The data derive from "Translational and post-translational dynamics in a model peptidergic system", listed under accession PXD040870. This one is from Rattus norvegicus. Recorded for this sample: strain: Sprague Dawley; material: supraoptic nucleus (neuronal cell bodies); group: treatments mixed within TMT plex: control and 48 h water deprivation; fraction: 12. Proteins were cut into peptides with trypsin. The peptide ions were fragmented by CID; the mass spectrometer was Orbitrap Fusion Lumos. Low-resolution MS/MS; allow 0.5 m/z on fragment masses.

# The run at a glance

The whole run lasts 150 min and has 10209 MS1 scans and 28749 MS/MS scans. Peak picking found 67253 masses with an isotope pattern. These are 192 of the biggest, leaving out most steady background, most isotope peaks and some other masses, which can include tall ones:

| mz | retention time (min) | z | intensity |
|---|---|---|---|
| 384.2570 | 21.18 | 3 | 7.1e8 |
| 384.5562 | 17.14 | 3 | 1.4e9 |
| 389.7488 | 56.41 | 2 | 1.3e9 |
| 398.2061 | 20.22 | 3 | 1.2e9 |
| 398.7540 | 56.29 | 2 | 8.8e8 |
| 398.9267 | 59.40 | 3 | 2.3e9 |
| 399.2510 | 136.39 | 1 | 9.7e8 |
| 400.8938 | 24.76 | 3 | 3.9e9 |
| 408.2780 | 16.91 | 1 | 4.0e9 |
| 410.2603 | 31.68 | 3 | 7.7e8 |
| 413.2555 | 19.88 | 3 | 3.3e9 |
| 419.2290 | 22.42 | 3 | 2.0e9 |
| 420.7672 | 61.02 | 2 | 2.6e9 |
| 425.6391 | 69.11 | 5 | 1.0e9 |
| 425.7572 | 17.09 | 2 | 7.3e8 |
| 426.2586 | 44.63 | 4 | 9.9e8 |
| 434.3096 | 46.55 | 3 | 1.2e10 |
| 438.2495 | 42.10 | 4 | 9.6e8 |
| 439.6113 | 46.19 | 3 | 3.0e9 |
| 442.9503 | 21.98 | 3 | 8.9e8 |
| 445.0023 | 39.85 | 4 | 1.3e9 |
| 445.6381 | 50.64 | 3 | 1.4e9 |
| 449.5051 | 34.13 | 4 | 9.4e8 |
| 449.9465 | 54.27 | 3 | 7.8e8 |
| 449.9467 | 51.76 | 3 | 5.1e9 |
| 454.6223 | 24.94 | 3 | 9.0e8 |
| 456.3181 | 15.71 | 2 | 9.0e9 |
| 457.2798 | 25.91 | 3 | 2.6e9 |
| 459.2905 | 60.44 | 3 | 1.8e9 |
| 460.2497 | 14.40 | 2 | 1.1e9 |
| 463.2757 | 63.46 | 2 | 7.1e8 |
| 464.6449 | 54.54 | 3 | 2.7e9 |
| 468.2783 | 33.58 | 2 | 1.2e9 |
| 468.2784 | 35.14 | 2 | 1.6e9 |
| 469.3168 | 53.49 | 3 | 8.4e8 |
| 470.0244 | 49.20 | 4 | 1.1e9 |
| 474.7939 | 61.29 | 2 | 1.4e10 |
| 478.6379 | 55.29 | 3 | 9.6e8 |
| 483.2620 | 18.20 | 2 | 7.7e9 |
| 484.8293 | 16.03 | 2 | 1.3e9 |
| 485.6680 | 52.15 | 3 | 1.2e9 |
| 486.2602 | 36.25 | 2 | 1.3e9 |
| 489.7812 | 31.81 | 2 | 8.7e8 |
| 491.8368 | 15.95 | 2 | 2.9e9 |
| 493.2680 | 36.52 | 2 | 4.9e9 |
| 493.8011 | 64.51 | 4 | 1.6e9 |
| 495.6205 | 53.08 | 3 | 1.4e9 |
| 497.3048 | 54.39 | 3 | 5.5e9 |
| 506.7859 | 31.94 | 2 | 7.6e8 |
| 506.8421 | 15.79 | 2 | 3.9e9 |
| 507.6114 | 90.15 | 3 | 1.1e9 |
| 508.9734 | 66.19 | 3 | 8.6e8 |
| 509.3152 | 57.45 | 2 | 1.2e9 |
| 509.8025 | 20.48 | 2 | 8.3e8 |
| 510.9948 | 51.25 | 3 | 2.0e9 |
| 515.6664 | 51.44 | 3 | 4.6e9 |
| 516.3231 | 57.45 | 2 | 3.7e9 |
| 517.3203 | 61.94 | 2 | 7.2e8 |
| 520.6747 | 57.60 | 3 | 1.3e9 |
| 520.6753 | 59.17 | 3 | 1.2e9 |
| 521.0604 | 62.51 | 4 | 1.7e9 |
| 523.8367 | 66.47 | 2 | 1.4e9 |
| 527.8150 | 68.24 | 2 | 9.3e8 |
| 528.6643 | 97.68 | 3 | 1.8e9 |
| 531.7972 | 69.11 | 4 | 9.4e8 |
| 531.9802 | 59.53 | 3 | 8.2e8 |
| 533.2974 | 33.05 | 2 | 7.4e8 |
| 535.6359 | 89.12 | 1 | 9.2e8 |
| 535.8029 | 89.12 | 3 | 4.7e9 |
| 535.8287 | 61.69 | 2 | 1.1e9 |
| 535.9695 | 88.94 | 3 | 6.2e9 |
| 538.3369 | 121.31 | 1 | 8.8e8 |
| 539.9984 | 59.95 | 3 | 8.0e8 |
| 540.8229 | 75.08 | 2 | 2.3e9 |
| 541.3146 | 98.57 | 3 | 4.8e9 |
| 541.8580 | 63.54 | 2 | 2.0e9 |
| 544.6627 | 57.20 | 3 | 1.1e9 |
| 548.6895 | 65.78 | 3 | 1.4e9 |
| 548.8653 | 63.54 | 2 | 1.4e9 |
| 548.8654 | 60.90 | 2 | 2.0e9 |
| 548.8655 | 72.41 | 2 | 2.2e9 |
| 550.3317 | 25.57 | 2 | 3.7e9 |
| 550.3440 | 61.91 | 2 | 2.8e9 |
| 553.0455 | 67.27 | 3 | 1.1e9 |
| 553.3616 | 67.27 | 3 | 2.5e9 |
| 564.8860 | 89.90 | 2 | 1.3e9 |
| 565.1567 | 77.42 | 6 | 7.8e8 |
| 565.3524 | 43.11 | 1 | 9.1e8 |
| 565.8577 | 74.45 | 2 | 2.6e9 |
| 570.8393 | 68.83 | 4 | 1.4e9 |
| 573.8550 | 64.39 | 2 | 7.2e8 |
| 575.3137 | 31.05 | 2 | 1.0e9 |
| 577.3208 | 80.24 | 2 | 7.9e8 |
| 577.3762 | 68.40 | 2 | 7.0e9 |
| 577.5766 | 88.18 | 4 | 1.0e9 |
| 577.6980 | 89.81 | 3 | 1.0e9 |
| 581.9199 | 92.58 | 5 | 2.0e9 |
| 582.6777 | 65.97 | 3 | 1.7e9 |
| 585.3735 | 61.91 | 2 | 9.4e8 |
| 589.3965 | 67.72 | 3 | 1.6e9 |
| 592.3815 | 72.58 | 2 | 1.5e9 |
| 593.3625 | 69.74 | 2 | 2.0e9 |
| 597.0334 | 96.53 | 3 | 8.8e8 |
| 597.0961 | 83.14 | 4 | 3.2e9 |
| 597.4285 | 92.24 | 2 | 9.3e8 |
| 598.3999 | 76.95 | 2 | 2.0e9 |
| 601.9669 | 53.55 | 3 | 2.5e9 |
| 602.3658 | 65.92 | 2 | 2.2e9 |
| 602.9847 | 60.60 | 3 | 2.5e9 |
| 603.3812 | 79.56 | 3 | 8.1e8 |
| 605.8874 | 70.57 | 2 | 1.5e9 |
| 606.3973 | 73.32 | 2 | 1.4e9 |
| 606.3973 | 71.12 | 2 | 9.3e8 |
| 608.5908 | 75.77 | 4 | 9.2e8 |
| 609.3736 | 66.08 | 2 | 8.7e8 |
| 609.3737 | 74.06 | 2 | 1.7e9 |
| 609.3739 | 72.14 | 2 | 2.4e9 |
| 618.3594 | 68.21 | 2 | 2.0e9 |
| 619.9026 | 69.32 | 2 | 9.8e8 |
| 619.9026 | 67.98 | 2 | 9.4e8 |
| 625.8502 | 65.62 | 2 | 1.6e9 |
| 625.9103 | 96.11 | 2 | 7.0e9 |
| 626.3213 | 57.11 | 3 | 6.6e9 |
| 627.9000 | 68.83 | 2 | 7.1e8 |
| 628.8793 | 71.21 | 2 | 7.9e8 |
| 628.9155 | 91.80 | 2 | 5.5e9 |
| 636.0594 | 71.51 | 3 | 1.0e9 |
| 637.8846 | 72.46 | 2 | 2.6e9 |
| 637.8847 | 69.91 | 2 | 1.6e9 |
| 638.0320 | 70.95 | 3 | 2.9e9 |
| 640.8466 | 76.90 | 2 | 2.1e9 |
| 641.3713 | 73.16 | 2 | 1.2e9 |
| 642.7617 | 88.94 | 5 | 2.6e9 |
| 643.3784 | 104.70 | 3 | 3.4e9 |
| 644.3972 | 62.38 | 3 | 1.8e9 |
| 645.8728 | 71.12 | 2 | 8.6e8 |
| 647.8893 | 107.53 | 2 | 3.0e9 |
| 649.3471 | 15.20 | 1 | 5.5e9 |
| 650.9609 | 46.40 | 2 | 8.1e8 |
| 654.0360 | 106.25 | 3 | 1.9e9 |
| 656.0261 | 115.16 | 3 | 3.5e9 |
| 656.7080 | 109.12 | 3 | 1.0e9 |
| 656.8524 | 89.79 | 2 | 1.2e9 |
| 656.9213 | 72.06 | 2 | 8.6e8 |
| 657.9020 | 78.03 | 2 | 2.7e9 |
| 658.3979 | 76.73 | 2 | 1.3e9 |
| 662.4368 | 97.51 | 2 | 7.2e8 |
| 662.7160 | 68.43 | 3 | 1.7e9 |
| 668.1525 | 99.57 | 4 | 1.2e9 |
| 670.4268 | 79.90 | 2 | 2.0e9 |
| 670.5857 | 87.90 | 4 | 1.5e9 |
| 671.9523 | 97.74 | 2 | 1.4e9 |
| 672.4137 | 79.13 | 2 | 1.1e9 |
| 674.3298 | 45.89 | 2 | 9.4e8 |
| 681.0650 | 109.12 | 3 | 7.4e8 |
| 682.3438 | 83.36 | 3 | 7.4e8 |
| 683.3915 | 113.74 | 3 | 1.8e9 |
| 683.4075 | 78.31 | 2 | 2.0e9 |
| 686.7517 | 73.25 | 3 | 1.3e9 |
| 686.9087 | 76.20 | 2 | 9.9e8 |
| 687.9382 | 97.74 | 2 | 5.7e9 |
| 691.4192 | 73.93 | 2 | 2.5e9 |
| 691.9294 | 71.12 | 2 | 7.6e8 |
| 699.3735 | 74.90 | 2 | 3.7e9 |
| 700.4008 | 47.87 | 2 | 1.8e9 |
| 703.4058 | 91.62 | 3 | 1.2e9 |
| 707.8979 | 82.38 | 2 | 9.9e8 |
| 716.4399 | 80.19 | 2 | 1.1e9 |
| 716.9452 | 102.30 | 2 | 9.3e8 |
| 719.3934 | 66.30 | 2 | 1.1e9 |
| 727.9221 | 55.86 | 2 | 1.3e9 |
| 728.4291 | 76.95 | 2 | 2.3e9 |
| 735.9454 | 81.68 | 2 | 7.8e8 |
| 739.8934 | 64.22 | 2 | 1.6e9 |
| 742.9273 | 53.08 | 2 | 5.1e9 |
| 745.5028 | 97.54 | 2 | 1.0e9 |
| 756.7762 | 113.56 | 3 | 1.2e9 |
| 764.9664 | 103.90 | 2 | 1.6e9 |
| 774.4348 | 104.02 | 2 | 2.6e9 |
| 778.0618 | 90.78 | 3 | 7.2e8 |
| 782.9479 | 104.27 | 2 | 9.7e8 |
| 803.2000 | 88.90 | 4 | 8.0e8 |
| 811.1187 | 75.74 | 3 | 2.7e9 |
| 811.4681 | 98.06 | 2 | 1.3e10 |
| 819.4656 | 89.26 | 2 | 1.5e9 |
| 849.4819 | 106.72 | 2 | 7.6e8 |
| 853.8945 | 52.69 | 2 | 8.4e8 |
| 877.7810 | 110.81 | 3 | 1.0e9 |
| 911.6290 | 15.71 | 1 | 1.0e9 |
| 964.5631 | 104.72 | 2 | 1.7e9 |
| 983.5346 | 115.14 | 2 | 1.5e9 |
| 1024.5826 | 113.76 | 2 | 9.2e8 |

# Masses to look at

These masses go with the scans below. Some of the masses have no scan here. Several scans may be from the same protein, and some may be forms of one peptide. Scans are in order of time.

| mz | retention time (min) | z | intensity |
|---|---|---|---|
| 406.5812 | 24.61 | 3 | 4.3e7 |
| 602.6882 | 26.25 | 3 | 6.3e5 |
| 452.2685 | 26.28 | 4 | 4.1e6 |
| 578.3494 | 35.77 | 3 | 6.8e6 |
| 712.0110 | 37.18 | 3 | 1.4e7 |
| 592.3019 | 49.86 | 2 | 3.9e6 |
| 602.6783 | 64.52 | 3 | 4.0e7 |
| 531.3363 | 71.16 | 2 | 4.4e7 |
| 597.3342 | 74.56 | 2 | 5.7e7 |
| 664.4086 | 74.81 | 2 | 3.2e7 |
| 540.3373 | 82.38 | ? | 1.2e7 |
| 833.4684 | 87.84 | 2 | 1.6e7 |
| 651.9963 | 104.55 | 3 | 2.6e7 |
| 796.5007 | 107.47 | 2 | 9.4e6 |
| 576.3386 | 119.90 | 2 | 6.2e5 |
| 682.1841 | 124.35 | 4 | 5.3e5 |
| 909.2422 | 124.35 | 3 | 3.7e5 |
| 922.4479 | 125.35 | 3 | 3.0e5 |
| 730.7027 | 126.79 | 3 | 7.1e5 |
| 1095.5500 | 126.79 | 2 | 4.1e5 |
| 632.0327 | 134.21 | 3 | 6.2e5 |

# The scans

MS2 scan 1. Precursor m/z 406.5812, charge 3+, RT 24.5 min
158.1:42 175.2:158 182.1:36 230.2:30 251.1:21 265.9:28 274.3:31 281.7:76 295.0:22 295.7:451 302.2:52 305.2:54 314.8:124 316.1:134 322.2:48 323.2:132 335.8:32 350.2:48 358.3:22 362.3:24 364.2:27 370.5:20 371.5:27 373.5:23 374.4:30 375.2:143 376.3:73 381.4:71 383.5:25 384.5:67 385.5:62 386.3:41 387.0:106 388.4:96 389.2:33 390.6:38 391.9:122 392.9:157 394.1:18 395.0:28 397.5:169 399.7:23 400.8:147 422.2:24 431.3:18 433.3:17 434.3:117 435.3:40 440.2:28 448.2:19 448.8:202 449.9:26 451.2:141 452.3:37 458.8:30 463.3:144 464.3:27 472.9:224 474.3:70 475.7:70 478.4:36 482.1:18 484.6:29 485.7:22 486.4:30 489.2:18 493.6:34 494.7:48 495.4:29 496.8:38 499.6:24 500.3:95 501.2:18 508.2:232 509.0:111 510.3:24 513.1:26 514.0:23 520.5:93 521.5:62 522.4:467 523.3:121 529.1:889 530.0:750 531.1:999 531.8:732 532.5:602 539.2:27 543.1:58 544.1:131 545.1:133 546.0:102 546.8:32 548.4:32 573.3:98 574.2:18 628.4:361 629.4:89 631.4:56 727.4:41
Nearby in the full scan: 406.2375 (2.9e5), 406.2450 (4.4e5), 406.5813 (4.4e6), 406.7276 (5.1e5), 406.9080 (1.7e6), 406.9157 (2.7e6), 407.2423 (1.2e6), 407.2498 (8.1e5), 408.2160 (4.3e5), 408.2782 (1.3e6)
Peptide: (tmtpro)-ERPGVTVR
Assignment confidence: 99%
Assignments: 175.2: y1, 274.3: y2, 375.2: y3, 474.3: y4, 628.4: y6, 314.8: y6^2, 392.9: y7^2, 434.3: b1, 295.7: b2^2, 472.9: b6^2, 522.4: b7^2, 573.3: b2-17, 400.8: parent-18^3, 435.3: b1 isotope, 574.2: b2-17 isotope, 629.4: y6 isotope

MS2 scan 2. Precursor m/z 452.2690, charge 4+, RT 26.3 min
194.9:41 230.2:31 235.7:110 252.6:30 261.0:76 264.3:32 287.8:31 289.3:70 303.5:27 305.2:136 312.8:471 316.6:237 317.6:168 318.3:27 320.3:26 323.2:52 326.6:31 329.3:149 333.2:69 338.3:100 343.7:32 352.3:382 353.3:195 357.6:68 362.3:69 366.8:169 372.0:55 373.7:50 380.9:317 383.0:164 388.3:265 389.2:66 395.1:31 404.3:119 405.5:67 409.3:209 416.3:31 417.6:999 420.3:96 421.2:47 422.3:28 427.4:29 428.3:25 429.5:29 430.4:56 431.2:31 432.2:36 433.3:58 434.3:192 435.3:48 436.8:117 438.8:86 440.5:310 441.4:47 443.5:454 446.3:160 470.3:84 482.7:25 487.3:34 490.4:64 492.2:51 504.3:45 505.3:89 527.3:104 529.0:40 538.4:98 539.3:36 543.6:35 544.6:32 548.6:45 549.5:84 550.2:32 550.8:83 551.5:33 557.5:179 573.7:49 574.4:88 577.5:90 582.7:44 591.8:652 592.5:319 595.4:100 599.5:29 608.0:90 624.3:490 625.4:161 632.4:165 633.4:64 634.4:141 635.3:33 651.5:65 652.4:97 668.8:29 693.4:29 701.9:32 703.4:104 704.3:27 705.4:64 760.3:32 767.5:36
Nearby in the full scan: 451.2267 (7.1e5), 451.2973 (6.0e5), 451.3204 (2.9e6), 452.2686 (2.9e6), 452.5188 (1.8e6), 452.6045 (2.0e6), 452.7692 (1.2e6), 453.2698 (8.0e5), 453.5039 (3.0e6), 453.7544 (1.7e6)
Peptide: (tmtpro)-VTSTGK(tmtpro)PGHASR
Assignment confidence: 99%
Assignments: 333.2: y3, 470.3: y4, 235.7: y4^2, 527.3: y5, 624.3: y6, 312.8: y6^2, 557.5: y8^2, 608.0: y9^2, 404.3: b1, 505.3: b2, 592.5: b3, 591.8: b6^2, 574.4: b3-18, 625.4: y6 isotope

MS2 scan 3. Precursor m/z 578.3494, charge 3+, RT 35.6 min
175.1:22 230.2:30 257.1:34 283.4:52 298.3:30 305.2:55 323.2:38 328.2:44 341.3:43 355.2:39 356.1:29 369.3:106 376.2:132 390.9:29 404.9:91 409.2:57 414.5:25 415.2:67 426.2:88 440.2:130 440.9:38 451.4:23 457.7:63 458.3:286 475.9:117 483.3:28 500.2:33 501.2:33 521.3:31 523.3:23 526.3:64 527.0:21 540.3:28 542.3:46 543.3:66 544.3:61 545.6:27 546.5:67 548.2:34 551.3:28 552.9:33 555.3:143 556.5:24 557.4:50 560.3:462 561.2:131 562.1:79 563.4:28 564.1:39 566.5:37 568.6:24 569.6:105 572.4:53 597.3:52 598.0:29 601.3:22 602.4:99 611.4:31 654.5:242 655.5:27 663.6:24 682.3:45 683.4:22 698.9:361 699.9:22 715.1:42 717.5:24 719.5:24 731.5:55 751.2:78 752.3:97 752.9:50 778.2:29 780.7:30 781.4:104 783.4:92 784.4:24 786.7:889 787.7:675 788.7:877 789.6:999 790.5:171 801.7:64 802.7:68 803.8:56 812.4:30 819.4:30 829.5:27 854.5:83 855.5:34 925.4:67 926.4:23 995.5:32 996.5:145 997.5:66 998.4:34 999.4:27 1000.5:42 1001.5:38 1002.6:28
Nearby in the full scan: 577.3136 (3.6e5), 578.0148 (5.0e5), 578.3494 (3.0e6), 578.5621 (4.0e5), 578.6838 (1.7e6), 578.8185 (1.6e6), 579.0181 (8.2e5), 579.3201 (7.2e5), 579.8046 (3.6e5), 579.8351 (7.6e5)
Peptide: (tmtpro)-K(tmtpro)AAATAANPGPR
Assignment confidence: 99%
Assignments: 175.1: y1, 426.2: y4, 540.3: y5, 611.4: y6, 682.3: y7, 783.4: y8, 854.5: y9, 925.4: y10, 996.5: y11, 369.3: b1^2, 404.9: b2^2, 440.2: b3^2, 475.9: b4^2, 654.5: b8^2, 683.4: y7 isotope, 784.4: y8 isotope, 855.5: y9 isotope, 926.4: y10 isotope, 997.5: y11 isotope

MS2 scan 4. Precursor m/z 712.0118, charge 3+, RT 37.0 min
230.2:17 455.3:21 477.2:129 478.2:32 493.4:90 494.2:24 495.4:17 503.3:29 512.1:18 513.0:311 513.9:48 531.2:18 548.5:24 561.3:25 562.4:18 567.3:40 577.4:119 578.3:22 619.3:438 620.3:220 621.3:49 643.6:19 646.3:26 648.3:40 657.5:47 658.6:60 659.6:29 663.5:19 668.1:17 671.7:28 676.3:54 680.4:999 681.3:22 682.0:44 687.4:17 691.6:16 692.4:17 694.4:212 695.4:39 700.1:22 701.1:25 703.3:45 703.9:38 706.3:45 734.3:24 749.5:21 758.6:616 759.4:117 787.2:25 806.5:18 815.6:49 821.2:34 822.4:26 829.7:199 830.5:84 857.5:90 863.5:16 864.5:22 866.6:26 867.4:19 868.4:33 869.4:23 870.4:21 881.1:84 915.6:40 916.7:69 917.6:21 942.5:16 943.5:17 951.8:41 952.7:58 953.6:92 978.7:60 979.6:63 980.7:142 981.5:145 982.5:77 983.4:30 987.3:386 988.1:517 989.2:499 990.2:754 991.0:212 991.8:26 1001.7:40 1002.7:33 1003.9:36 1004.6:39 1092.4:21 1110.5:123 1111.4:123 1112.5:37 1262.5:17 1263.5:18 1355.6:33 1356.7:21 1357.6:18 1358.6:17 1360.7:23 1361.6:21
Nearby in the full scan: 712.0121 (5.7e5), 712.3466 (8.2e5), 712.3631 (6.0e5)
Peptide: (tmtpro)-GDK(tmtpro)DEC(cam)SDGGMAQR
Assignment confidence: 99%
Assignments: 619.3: y6, 734.3: y7, 981.5: y9, 1110.5: y10, 829.7: y12^2, 477.2: b2, 513.0: b4^2, 577.4: b5^2, 758.6: b8^2, 815.6: b10^2, 881.1: b11^2, 980.7: b13^2, 478.2: b2 isotope, 620.3: y6 isotope, 982.5: y9 isotope

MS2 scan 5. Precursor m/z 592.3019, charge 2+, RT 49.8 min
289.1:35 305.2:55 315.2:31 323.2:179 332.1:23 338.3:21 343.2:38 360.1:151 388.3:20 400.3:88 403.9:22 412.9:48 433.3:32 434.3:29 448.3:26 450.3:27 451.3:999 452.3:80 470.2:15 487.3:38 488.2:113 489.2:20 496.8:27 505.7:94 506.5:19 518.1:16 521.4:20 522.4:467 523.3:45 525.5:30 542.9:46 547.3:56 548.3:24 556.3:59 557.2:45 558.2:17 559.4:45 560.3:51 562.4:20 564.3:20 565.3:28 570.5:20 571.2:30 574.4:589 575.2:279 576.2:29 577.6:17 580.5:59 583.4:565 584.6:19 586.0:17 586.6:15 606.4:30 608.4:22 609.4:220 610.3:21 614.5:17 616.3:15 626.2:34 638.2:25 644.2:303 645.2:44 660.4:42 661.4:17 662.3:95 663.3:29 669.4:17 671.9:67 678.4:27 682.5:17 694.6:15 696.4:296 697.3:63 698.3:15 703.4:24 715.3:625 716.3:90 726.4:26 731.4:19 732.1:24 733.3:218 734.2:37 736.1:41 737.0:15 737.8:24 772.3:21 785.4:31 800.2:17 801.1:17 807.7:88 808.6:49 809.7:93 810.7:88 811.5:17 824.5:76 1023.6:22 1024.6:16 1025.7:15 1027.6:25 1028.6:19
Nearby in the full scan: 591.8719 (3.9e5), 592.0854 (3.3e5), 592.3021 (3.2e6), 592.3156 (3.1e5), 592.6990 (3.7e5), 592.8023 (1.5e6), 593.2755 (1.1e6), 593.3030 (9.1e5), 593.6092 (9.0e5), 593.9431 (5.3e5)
Peptide: (ac)-MDAQSSAK(tmtpro)
Assignment confidence: 99%
Assignments: 451.3: y1, 522.4: y2, 609.4: y3, 696.4: y4, 824.5: y5, 505.7: y7^2, 289.1: b2, 360.1: b3, 488.2: b4, 662.3: b6, 733.3: b7, 433.3: y1-18, 678.4: y4-18, 644.2: b6-18, 715.3: b7-18, 332.1: a3, 583.4: parent-18^2, 452.3: y1 isotope, 489.2: b4 isotope, 523.3: y2 isotope, 610.3: y3 isotope, 663.3: b6 isotope, 697.3: y4 isotope, 716.3: b7-18 isotope, 734.2: b7 isotope

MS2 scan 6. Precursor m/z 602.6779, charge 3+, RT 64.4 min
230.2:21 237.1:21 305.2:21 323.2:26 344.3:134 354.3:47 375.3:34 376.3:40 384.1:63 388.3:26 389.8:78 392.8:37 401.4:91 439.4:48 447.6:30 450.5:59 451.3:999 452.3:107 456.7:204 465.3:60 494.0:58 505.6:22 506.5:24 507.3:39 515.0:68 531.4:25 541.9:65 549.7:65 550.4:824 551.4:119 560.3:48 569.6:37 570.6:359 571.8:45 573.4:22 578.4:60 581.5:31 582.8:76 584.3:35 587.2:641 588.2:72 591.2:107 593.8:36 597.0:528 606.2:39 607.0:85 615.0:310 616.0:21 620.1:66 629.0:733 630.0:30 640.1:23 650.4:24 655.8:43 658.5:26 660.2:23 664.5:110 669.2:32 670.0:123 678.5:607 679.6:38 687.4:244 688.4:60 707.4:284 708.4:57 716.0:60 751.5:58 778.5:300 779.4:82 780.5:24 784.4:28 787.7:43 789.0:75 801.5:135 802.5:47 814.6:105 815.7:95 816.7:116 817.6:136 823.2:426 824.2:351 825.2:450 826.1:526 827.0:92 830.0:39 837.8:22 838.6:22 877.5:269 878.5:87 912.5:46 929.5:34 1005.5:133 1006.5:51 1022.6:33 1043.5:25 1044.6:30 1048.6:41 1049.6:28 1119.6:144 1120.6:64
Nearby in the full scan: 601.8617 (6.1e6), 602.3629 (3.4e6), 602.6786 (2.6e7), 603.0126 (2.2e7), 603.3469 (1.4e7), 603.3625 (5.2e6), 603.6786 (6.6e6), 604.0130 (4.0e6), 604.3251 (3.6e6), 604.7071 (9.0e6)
Peptide: (tmtpro)-AMAEAVQNHVK(tmtpro)
Assignment confidence: 99%
Assignments: 451.3: y1, 550.4: y2, 687.4: y3, 344.3: y3^2, 801.5: y4, 401.4: y4^2, 929.5: y5, 465.3: y5^2, 615.0: y8^2, 650.4: y9^2, 716.0: y10^2, 376.3: b1, 507.3: b2, 578.4: b3, 707.4: b4, 778.5: b5, 877.5: b6, 1005.5: b7, 1119.6: b8, 629.0: b9^2, 678.5: b10^2, 784.4: y4-17, 597.0: parent-18^3, 452.3: y1 isotope, 551.4: y2 isotope, 688.4: y3 isotope, 708.4: b4 isotope, 779.4: b5 isotope, 802.5: y4 isotope, 878.5: b6 isotope, 1006.5: b7 isotope, 1120.6: b8 isotope

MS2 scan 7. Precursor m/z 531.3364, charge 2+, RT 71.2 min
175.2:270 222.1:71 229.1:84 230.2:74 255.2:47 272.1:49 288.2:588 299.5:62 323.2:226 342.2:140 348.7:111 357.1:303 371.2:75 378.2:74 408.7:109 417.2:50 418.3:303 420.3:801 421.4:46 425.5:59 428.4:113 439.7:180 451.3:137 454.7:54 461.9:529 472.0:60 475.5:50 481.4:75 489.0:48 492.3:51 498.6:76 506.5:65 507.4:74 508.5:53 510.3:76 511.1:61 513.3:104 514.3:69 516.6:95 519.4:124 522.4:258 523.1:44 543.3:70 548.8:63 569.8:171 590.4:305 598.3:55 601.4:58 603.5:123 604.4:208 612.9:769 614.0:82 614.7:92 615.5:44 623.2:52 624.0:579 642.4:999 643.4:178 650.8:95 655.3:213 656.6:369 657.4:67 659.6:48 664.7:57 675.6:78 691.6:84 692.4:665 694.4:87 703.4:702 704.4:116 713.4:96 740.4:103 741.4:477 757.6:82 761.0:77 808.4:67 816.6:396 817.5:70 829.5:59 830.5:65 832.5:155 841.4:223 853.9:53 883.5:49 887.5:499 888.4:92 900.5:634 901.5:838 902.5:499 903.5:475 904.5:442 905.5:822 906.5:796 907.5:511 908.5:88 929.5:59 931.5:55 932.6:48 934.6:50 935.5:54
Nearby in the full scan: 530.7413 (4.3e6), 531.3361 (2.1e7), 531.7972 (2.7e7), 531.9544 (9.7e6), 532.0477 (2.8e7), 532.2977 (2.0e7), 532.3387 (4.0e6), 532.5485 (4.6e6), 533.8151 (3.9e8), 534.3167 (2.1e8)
Peptide: (tmtpro)-DVAILAR
Assignment confidence: 99%
Assignments: 175.2: y1, 543.3: y5, 642.4: y6, 420.3: b1, 519.4: b2, 590.4: b3, 703.4: b4, 816.6: b5, 887.5: b6, 229.1: y2-17, 342.2: y3-17, 522.4: parent-18^2, 421.4: b1 isotope, 643.4: y6 isotope, 704.4: b4 isotope, 817.5: b5 isotope, 888.4: b6 isotope

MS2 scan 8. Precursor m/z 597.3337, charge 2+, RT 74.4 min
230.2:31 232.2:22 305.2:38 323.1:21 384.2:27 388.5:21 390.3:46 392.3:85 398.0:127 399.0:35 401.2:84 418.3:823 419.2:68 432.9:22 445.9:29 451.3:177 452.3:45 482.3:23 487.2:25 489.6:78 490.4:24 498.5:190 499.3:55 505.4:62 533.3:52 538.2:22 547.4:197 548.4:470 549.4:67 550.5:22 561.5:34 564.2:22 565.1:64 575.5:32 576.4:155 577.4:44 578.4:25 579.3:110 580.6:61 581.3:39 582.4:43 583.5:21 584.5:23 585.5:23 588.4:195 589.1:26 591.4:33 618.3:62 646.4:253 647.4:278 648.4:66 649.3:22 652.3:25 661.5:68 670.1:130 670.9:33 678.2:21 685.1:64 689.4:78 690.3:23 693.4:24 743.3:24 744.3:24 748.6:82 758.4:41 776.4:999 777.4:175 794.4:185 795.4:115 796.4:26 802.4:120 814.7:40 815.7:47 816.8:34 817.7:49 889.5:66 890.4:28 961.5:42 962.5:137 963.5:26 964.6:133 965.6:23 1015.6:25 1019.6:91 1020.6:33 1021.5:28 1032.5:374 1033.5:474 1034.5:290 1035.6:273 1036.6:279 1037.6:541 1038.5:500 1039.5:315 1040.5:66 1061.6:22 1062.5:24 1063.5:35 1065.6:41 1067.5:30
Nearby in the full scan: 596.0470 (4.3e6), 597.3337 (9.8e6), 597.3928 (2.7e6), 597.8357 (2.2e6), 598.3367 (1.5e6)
Peptide: (tmtpro)-SLAAEWGR
Assignment confidence: 99%
Assignments: 232.2: y2, 418.3: y3, 547.4: y4, 618.3: y5, 689.4: y6, 802.4: y7, 392.3: b1, 505.4: b2, 576.4: b3, 647.4: b4, 776.4: b5, 962.5: b6, 1019.6: b7, 401.2: y3-17, 487.2: b2-18, 758.4: b5-18, 548.4: a3, 588.4: parent-18^2, 419.2: y3 isotope, 577.4: b3 isotope, 648.4: b4 isotope, 690.3: y6 isotope, 777.4: b5 isotope, 963.5: b6 isotope, 1020.6: b7 isotope

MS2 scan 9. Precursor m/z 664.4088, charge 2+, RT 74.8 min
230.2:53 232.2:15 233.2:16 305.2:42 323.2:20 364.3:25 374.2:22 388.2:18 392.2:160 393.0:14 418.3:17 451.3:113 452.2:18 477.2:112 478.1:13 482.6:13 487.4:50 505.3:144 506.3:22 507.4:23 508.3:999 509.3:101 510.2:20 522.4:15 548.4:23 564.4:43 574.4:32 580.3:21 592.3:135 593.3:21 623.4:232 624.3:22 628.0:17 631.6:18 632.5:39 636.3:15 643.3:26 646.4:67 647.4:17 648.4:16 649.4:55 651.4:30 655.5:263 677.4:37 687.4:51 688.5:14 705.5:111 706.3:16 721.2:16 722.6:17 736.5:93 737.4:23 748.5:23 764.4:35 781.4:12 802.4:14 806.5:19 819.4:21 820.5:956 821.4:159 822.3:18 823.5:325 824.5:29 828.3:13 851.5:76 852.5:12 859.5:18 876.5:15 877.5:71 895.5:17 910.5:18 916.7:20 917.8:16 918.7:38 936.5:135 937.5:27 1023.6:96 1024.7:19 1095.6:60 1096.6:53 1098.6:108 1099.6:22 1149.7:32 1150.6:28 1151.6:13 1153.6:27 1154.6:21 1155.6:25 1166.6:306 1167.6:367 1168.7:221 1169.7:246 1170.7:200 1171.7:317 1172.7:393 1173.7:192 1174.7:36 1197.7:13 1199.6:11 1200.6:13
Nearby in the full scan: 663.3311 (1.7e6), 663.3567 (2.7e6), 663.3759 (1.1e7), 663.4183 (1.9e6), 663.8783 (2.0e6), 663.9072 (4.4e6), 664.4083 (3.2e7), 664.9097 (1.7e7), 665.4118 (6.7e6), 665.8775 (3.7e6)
Peptide: (tmtpro)-SISIDGK(tmtpro)
Assignment confidence: 99%
Assignments: 451.3: y1, 508.3: y2, 623.4: y3, 736.5: y4, 823.5: y5, 936.5: y6, 392.2: b1, 505.3: b2, 592.3: b3, 705.5: b4, 820.5: b5, 877.5: b6, 918.7: y6-18, 487.4: b2-18, 574.4: b3-18, 687.4: b4-18, 364.3: a1, 477.2: a2, 564.4: a3, 655.5: parent-18^2, 393.0: b1 isotope, 452.2: y1 isotope, 506.3: b2 isotope, 509.3: y2 isotope, 593.3: b3 isotope, 624.3: y3 isotope, 688.5: b4-18 isotope, 706.3: b4 isotope, 737.4: y4 isotope, 821.4: b5 isotope, 824.5: y5 isotope, 937.5: y6 isotope

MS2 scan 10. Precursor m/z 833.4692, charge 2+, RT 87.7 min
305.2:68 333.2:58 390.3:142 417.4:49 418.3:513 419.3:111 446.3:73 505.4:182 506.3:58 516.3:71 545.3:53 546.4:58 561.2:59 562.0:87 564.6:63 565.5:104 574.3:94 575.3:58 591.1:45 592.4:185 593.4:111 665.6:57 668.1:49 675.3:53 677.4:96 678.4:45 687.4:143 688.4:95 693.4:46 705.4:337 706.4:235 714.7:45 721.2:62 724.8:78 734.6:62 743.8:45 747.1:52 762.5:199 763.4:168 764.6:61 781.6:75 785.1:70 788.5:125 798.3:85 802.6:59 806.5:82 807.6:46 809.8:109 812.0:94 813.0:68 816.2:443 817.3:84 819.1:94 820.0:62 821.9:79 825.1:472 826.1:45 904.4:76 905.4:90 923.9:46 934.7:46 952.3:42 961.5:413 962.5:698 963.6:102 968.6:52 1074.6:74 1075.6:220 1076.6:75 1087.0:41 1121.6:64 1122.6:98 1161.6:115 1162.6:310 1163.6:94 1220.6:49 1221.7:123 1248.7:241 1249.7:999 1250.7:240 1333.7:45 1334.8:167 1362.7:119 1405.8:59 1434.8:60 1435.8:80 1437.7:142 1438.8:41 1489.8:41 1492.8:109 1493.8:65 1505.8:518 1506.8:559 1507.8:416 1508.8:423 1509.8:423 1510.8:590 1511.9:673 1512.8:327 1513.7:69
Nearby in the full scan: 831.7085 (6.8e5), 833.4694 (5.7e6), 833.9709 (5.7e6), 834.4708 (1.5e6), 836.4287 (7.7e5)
Peptide: (tmtpro)-LSSLGAQC(cam)VIASR
Assignment confidence: 99%
Assignments: 333.2: y3, 446.3: y4, 545.3: y5, 705.4: y6, 904.4: y8, 961.5: y9, 1074.6: y10, 1161.6: y11, 1248.7: y12, 418.3: b1, 505.4: b2, 592.4: b3, 762.5: b5, 1121.6: b8, 1220.6: b9, 1333.7: b10, 574.3: b3-18, 390.3: a1, 677.4: a4, 734.6: a5, 687.4: y6-18 or b4-18, 419.3: b1 isotope, 506.3: b2 isotope

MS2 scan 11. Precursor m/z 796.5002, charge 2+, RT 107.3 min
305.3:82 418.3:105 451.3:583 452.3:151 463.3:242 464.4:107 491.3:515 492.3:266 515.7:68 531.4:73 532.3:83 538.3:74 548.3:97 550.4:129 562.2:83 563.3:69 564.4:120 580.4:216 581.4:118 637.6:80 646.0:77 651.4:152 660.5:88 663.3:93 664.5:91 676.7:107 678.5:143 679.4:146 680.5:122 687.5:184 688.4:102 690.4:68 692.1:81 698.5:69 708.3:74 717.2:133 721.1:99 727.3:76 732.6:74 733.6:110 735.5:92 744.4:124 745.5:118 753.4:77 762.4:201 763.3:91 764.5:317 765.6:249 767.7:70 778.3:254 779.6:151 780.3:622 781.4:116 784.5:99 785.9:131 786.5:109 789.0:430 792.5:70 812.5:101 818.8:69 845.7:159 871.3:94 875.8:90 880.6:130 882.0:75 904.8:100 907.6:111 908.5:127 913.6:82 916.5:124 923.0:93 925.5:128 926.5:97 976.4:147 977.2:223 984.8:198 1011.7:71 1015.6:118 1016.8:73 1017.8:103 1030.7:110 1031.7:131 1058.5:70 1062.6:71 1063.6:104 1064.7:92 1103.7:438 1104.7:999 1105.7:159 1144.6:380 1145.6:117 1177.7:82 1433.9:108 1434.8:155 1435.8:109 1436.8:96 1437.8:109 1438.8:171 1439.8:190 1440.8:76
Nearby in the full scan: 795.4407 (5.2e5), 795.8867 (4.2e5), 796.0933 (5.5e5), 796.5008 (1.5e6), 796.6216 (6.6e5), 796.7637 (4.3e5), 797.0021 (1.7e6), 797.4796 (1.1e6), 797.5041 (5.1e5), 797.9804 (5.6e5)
Peptide: unknown

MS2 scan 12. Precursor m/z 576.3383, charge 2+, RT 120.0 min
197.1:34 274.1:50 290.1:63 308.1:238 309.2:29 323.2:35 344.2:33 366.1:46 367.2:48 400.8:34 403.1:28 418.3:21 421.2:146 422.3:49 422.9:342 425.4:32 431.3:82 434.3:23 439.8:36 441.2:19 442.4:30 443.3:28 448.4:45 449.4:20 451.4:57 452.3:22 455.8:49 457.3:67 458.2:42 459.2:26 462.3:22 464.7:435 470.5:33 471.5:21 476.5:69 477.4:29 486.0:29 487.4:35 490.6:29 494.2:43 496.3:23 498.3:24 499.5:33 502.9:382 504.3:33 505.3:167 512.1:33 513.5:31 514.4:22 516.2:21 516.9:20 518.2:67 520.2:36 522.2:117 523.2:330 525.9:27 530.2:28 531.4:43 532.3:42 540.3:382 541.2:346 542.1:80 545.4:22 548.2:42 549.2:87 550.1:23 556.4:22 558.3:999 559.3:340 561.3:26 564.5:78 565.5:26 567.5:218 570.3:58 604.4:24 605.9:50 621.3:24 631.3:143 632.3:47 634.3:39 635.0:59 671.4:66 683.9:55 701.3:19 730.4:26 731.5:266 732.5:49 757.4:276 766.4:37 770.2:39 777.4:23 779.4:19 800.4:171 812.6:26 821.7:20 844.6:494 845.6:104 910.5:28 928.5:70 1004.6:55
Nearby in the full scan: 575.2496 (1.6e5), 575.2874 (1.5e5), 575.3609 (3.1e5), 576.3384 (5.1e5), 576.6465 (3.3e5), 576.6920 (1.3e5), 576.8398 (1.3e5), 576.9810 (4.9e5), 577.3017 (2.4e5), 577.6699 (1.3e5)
Peptide: (tmtpro)-LLTVLC(cam)E
Assignment confidence: 85%
Assignments: 308.1: y2, 421.2: y3, 520.2: y4, 621.3: y5, 418.3: b1, 531.4: b2, 731.5: b4, 844.6: b5, 1004.6: b6, 290.1: y2-18, 567.5: parent-18^2, 422.3: y3 isotope, 732.5: b4 isotope, 845.6: b5 isotope

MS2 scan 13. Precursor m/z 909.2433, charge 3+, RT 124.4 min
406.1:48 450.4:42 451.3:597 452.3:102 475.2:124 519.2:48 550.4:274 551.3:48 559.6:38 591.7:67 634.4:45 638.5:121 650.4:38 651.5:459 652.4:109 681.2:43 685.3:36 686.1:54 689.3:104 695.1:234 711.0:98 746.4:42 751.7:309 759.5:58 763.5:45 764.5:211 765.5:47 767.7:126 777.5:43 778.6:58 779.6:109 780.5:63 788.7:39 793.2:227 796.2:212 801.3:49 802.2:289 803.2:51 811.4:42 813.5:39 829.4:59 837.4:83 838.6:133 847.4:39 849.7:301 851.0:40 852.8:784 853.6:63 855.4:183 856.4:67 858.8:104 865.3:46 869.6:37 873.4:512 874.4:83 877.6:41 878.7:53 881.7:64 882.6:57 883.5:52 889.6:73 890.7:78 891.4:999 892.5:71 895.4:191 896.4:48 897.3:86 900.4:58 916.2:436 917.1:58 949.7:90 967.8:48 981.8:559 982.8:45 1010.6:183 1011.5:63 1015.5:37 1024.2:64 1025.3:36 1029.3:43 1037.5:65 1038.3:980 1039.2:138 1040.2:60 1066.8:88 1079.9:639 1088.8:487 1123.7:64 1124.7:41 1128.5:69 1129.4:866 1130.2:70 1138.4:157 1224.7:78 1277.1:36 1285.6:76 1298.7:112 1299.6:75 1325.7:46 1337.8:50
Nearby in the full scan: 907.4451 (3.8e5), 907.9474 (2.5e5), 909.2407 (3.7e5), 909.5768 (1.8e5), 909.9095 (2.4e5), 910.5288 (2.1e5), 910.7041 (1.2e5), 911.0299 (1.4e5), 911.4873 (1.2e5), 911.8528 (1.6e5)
Peptide: (tmtpro)-VK(tmtpro)IPAGTILTLDMLTVK(tmtpro)
Assignment confidence: 99%
Assignments: 451.3: y1, 550.4: y2, 651.5: y3, 764.5: y4, 895.4: y5, 1010.6: y6, 1123.7: y7, 1224.7: y8, 1337.8: y9, 949.7: b3, 475.2: b3^2, 638.5: b7^2, 695.1: b8^2, 751.7: b9^2, 802.2: b10^2, 858.8: b11^2, 916.2: b12^2, 981.8: b13^2, 1038.3: b14^2, 1088.8: b15^2, 1138.4: b16^2, 634.4: y3-17, 877.6: y5-18, 767.7: y11-18^2, 796.2: y12-18^2, 793.2: b10-18^2, 849.7: b11-18^2, 1079.9: b15-18^2, 1129.4: b16-18^2, 452.3: y1 isotope, 551.3: y2 isotope, 652.4: y3 isotope, 765.5: y4 isotope, 896.4: y5 isotope, 1011.5: y6 isotope, 1124.7: y7 isotope

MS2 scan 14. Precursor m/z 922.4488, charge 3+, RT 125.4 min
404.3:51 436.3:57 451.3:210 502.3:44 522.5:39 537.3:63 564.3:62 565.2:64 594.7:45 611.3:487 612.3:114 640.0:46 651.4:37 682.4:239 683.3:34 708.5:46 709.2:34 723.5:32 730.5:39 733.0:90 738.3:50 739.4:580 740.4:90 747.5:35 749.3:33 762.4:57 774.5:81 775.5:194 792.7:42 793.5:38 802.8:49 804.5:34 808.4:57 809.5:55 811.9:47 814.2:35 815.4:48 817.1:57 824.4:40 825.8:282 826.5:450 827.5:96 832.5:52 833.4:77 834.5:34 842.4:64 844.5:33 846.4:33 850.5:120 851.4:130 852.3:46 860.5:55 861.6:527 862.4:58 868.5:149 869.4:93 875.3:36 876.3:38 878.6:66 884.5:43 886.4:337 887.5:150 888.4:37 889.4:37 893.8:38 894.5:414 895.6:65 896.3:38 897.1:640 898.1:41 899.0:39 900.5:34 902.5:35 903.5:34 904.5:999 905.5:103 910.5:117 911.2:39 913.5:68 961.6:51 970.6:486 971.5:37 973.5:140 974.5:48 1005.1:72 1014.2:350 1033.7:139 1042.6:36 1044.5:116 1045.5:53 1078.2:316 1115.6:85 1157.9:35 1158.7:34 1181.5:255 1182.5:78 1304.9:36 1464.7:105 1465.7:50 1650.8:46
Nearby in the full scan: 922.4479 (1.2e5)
Peptide: (tmtpro)-MTPTDDTDPWWAAFSGAC(cam)K(tmtpro)
Assignment confidence: 99%
Assignments: 451.3: y1, 611.3: y2, 682.4: y3, 739.4: y4, 826.5: y5, 973.5: y6, 1044.5: y7, 1115.6: y8, 651.4: y9^2, 436.3: b1, 537.3: b2, 1181.5: b8, 1464.7: b10, 733.0: b10^2, 1650.8: b11, 825.8: b11^2, 861.6: b12^2, 897.1: b13^2, 970.6: b14^2, 1014.2: b15^2, 1078.2: b17^2, 808.4: y5-18, 1033.7: b16-18^2, 850.5: b5 or y12^2, 612.3: y2 isotope, 683.3: y3 isotope, 740.4: y4 isotope, 827.5: y5 isotope, 974.5: y6 isotope, 1045.5: y7 isotope, 1182.5: b8 isotope, 1465.7: b10 isotope

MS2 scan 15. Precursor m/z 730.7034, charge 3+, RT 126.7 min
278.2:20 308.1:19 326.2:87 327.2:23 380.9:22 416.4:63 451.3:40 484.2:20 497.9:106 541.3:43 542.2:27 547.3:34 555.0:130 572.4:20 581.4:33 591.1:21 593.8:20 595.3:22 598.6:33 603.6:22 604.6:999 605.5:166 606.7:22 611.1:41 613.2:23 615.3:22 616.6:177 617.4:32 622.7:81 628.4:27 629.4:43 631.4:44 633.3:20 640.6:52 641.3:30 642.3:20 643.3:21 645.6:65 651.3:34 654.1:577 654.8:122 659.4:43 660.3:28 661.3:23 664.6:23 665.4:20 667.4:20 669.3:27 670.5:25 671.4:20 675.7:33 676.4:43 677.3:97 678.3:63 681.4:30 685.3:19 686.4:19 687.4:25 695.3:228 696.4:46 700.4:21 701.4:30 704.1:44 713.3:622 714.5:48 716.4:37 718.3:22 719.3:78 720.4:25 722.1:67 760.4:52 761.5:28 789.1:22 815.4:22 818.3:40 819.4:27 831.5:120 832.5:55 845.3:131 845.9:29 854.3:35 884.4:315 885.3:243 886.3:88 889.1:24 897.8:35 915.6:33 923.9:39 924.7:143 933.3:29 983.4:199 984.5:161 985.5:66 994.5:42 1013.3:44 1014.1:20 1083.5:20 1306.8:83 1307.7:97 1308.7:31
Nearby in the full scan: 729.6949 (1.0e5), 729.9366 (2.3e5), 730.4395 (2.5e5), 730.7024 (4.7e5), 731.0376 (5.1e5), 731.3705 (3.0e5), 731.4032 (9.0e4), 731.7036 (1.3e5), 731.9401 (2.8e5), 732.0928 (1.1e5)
Peptide: (tmtpro)-LEGGVAYNVVPATMSAC(cam)F
Assignment confidence: 99%
Assignments: 326.2: y2, 484.2: y4, 615.3: y5, 884.4: y8, 983.4: y9, 547.3: b2, 760.4: b5, 831.5: b6, 994.5: b7, 497.9: b7^2, 555.0: b8^2, 604.6: b9^2, 1306.8: b10, 654.1: b10^2, 308.1: y2-18, 761.5: b5 isotope, 832.5: b6 isotope

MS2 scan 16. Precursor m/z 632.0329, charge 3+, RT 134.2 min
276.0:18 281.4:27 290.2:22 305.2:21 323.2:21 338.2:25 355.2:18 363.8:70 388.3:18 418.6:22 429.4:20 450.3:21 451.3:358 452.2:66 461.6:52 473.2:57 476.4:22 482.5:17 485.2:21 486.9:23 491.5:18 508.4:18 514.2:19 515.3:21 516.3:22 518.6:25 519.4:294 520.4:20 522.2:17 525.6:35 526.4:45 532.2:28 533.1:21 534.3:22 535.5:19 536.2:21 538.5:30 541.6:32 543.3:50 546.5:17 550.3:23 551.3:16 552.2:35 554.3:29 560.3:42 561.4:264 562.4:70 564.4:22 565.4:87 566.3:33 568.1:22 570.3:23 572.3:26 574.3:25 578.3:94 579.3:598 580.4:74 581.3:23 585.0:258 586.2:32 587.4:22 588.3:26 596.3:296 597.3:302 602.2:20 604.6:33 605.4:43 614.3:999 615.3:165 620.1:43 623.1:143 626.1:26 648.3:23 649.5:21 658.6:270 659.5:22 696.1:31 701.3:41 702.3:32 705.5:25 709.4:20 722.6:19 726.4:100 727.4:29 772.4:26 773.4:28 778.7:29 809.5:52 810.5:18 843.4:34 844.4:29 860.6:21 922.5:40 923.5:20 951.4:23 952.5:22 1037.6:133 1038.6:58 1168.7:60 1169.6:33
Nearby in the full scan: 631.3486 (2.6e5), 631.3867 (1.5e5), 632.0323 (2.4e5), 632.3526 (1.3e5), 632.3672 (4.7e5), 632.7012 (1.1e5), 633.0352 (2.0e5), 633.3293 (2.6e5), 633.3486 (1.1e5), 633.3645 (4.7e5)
Peptide: (tmtpro)-FLPFLDMFQK(tmtpro)
Assignment confidence: 99%
Assignments: 451.3: y1, 579.3: y2, 726.4: y3, 486.9: y5^2, 543.3: y6^2, 565.4: b2, 809.5: b4, 922.5: b5, 1037.6: b6, 519.4: b6^2, 1168.7: b7, 585.0: b7^2, 658.6: b8^2, 561.4: y2-18, 566.3: b2 isotope, 580.4: y2 isotope, 727.4: y3 isotope, 810.5: b4 isotope, 923.5: b5 isotope, 1038.6: b6 isotope, 1169.6: b7 isotope

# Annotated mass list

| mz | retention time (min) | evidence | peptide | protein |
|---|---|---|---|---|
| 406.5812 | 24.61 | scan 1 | (tmtpro)-ERPGVTVR | Cep170b |
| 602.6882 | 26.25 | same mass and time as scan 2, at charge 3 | (tmtpro)-VTSTGK(tmtpro)PGHASR | Acy1a |
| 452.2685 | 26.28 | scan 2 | (tmtpro)-VTSTGK(tmtpro)PGHASR | Acy1a |
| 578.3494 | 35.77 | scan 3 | (tmtpro)-K(tmtpro)AAATAANPGPR | Cep170b |
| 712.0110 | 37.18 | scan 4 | (tmtpro)-GDK(tmtpro)DEC(cam)SDGGMAQR | Cep170b |
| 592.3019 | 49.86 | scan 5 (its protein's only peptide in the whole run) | (ac)-MDAQSSAK(tmtpro) | Pcyt1a (rests on one peptide) |
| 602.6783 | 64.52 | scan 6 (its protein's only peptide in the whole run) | (tmtpro)-AMAEAVQNHVK(tmtpro) | Txnrd2 (rests on one peptide) |
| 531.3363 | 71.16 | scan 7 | (tmtpro)-DVAILAR | Cep170b |
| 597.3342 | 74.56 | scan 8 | (tmtpro)-SLAAEWGR | Decr1 |
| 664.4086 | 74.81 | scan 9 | (tmtpro)-SISIDGK(tmtpro) | Vps35l |
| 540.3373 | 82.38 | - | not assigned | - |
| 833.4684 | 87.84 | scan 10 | (tmtpro)-LSSLGAQC(cam)VIASR | Decr1 |
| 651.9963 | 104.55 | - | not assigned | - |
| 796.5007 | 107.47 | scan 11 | not assigned | - |
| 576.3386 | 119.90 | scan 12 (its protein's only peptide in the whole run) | (tmtpro)-LLTVLC(cam)E | Trdmt1 (rests on one peptide) |
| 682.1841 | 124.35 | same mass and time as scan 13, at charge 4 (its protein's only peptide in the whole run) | (tmtpro)-VK(tmtpro)IPAGTILTLDMLTVK(tmtpro) | Nans (rests on one peptide) |
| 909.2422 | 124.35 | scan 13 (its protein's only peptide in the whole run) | (tmtpro)-VK(tmtpro)IPAGTILTLDMLTVK(tmtpro) | Nans (rests on one peptide) |
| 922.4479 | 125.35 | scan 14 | (tmtpro)-MTPTDDTDPWWAAFSGAC(cam)K(tmtpro) | Acy1a (or a close relative) |
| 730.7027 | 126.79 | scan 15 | (tmtpro)-LEGGVAYNVVPATMSAC(cam)F | Acy1a (or a close relative) |
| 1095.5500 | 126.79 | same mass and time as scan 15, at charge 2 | (tmtpro)-LEGGVAYNVVPATMSAC(cam)F | Acy1a (or a close relative) |
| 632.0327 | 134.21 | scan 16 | (tmtpro)-FLPFLDMFQK(tmtpro) | Vps35l |

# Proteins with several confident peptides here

- Scans 1, 3, 4 and 7: 4 peptides of Centrosomal protein 170B (Cep170b, D4A1G8). These scans cover residues 444-451, 612-625, 1207-1218 and 1321-1327 of its 1575 residues.
- Scans 2, 14 and 15: 3 peptides of Aminoacylase-1A (Acy1a, Q6AYS7). These scans cover residues 198-209, 256-273 and 314-332 of its 408 residues. 2 of the peptides could also come from a close relative.
- Scans 8 and 10: 2 peptides of 2,4-dienoyl-CoA reductase [(3E)-enoyl-CoA-producing], mitochondrial (Decr1, Q64591). These scans cover residues 79-91 and 223-230 of its 335 residues.
- Scans 9 and 16: 2 peptides of VPS35 endosomal protein-sorting factor-like (Vps35l, Q5XI83). These scans cover residues 569-578 and 731-737 of its 936 residues.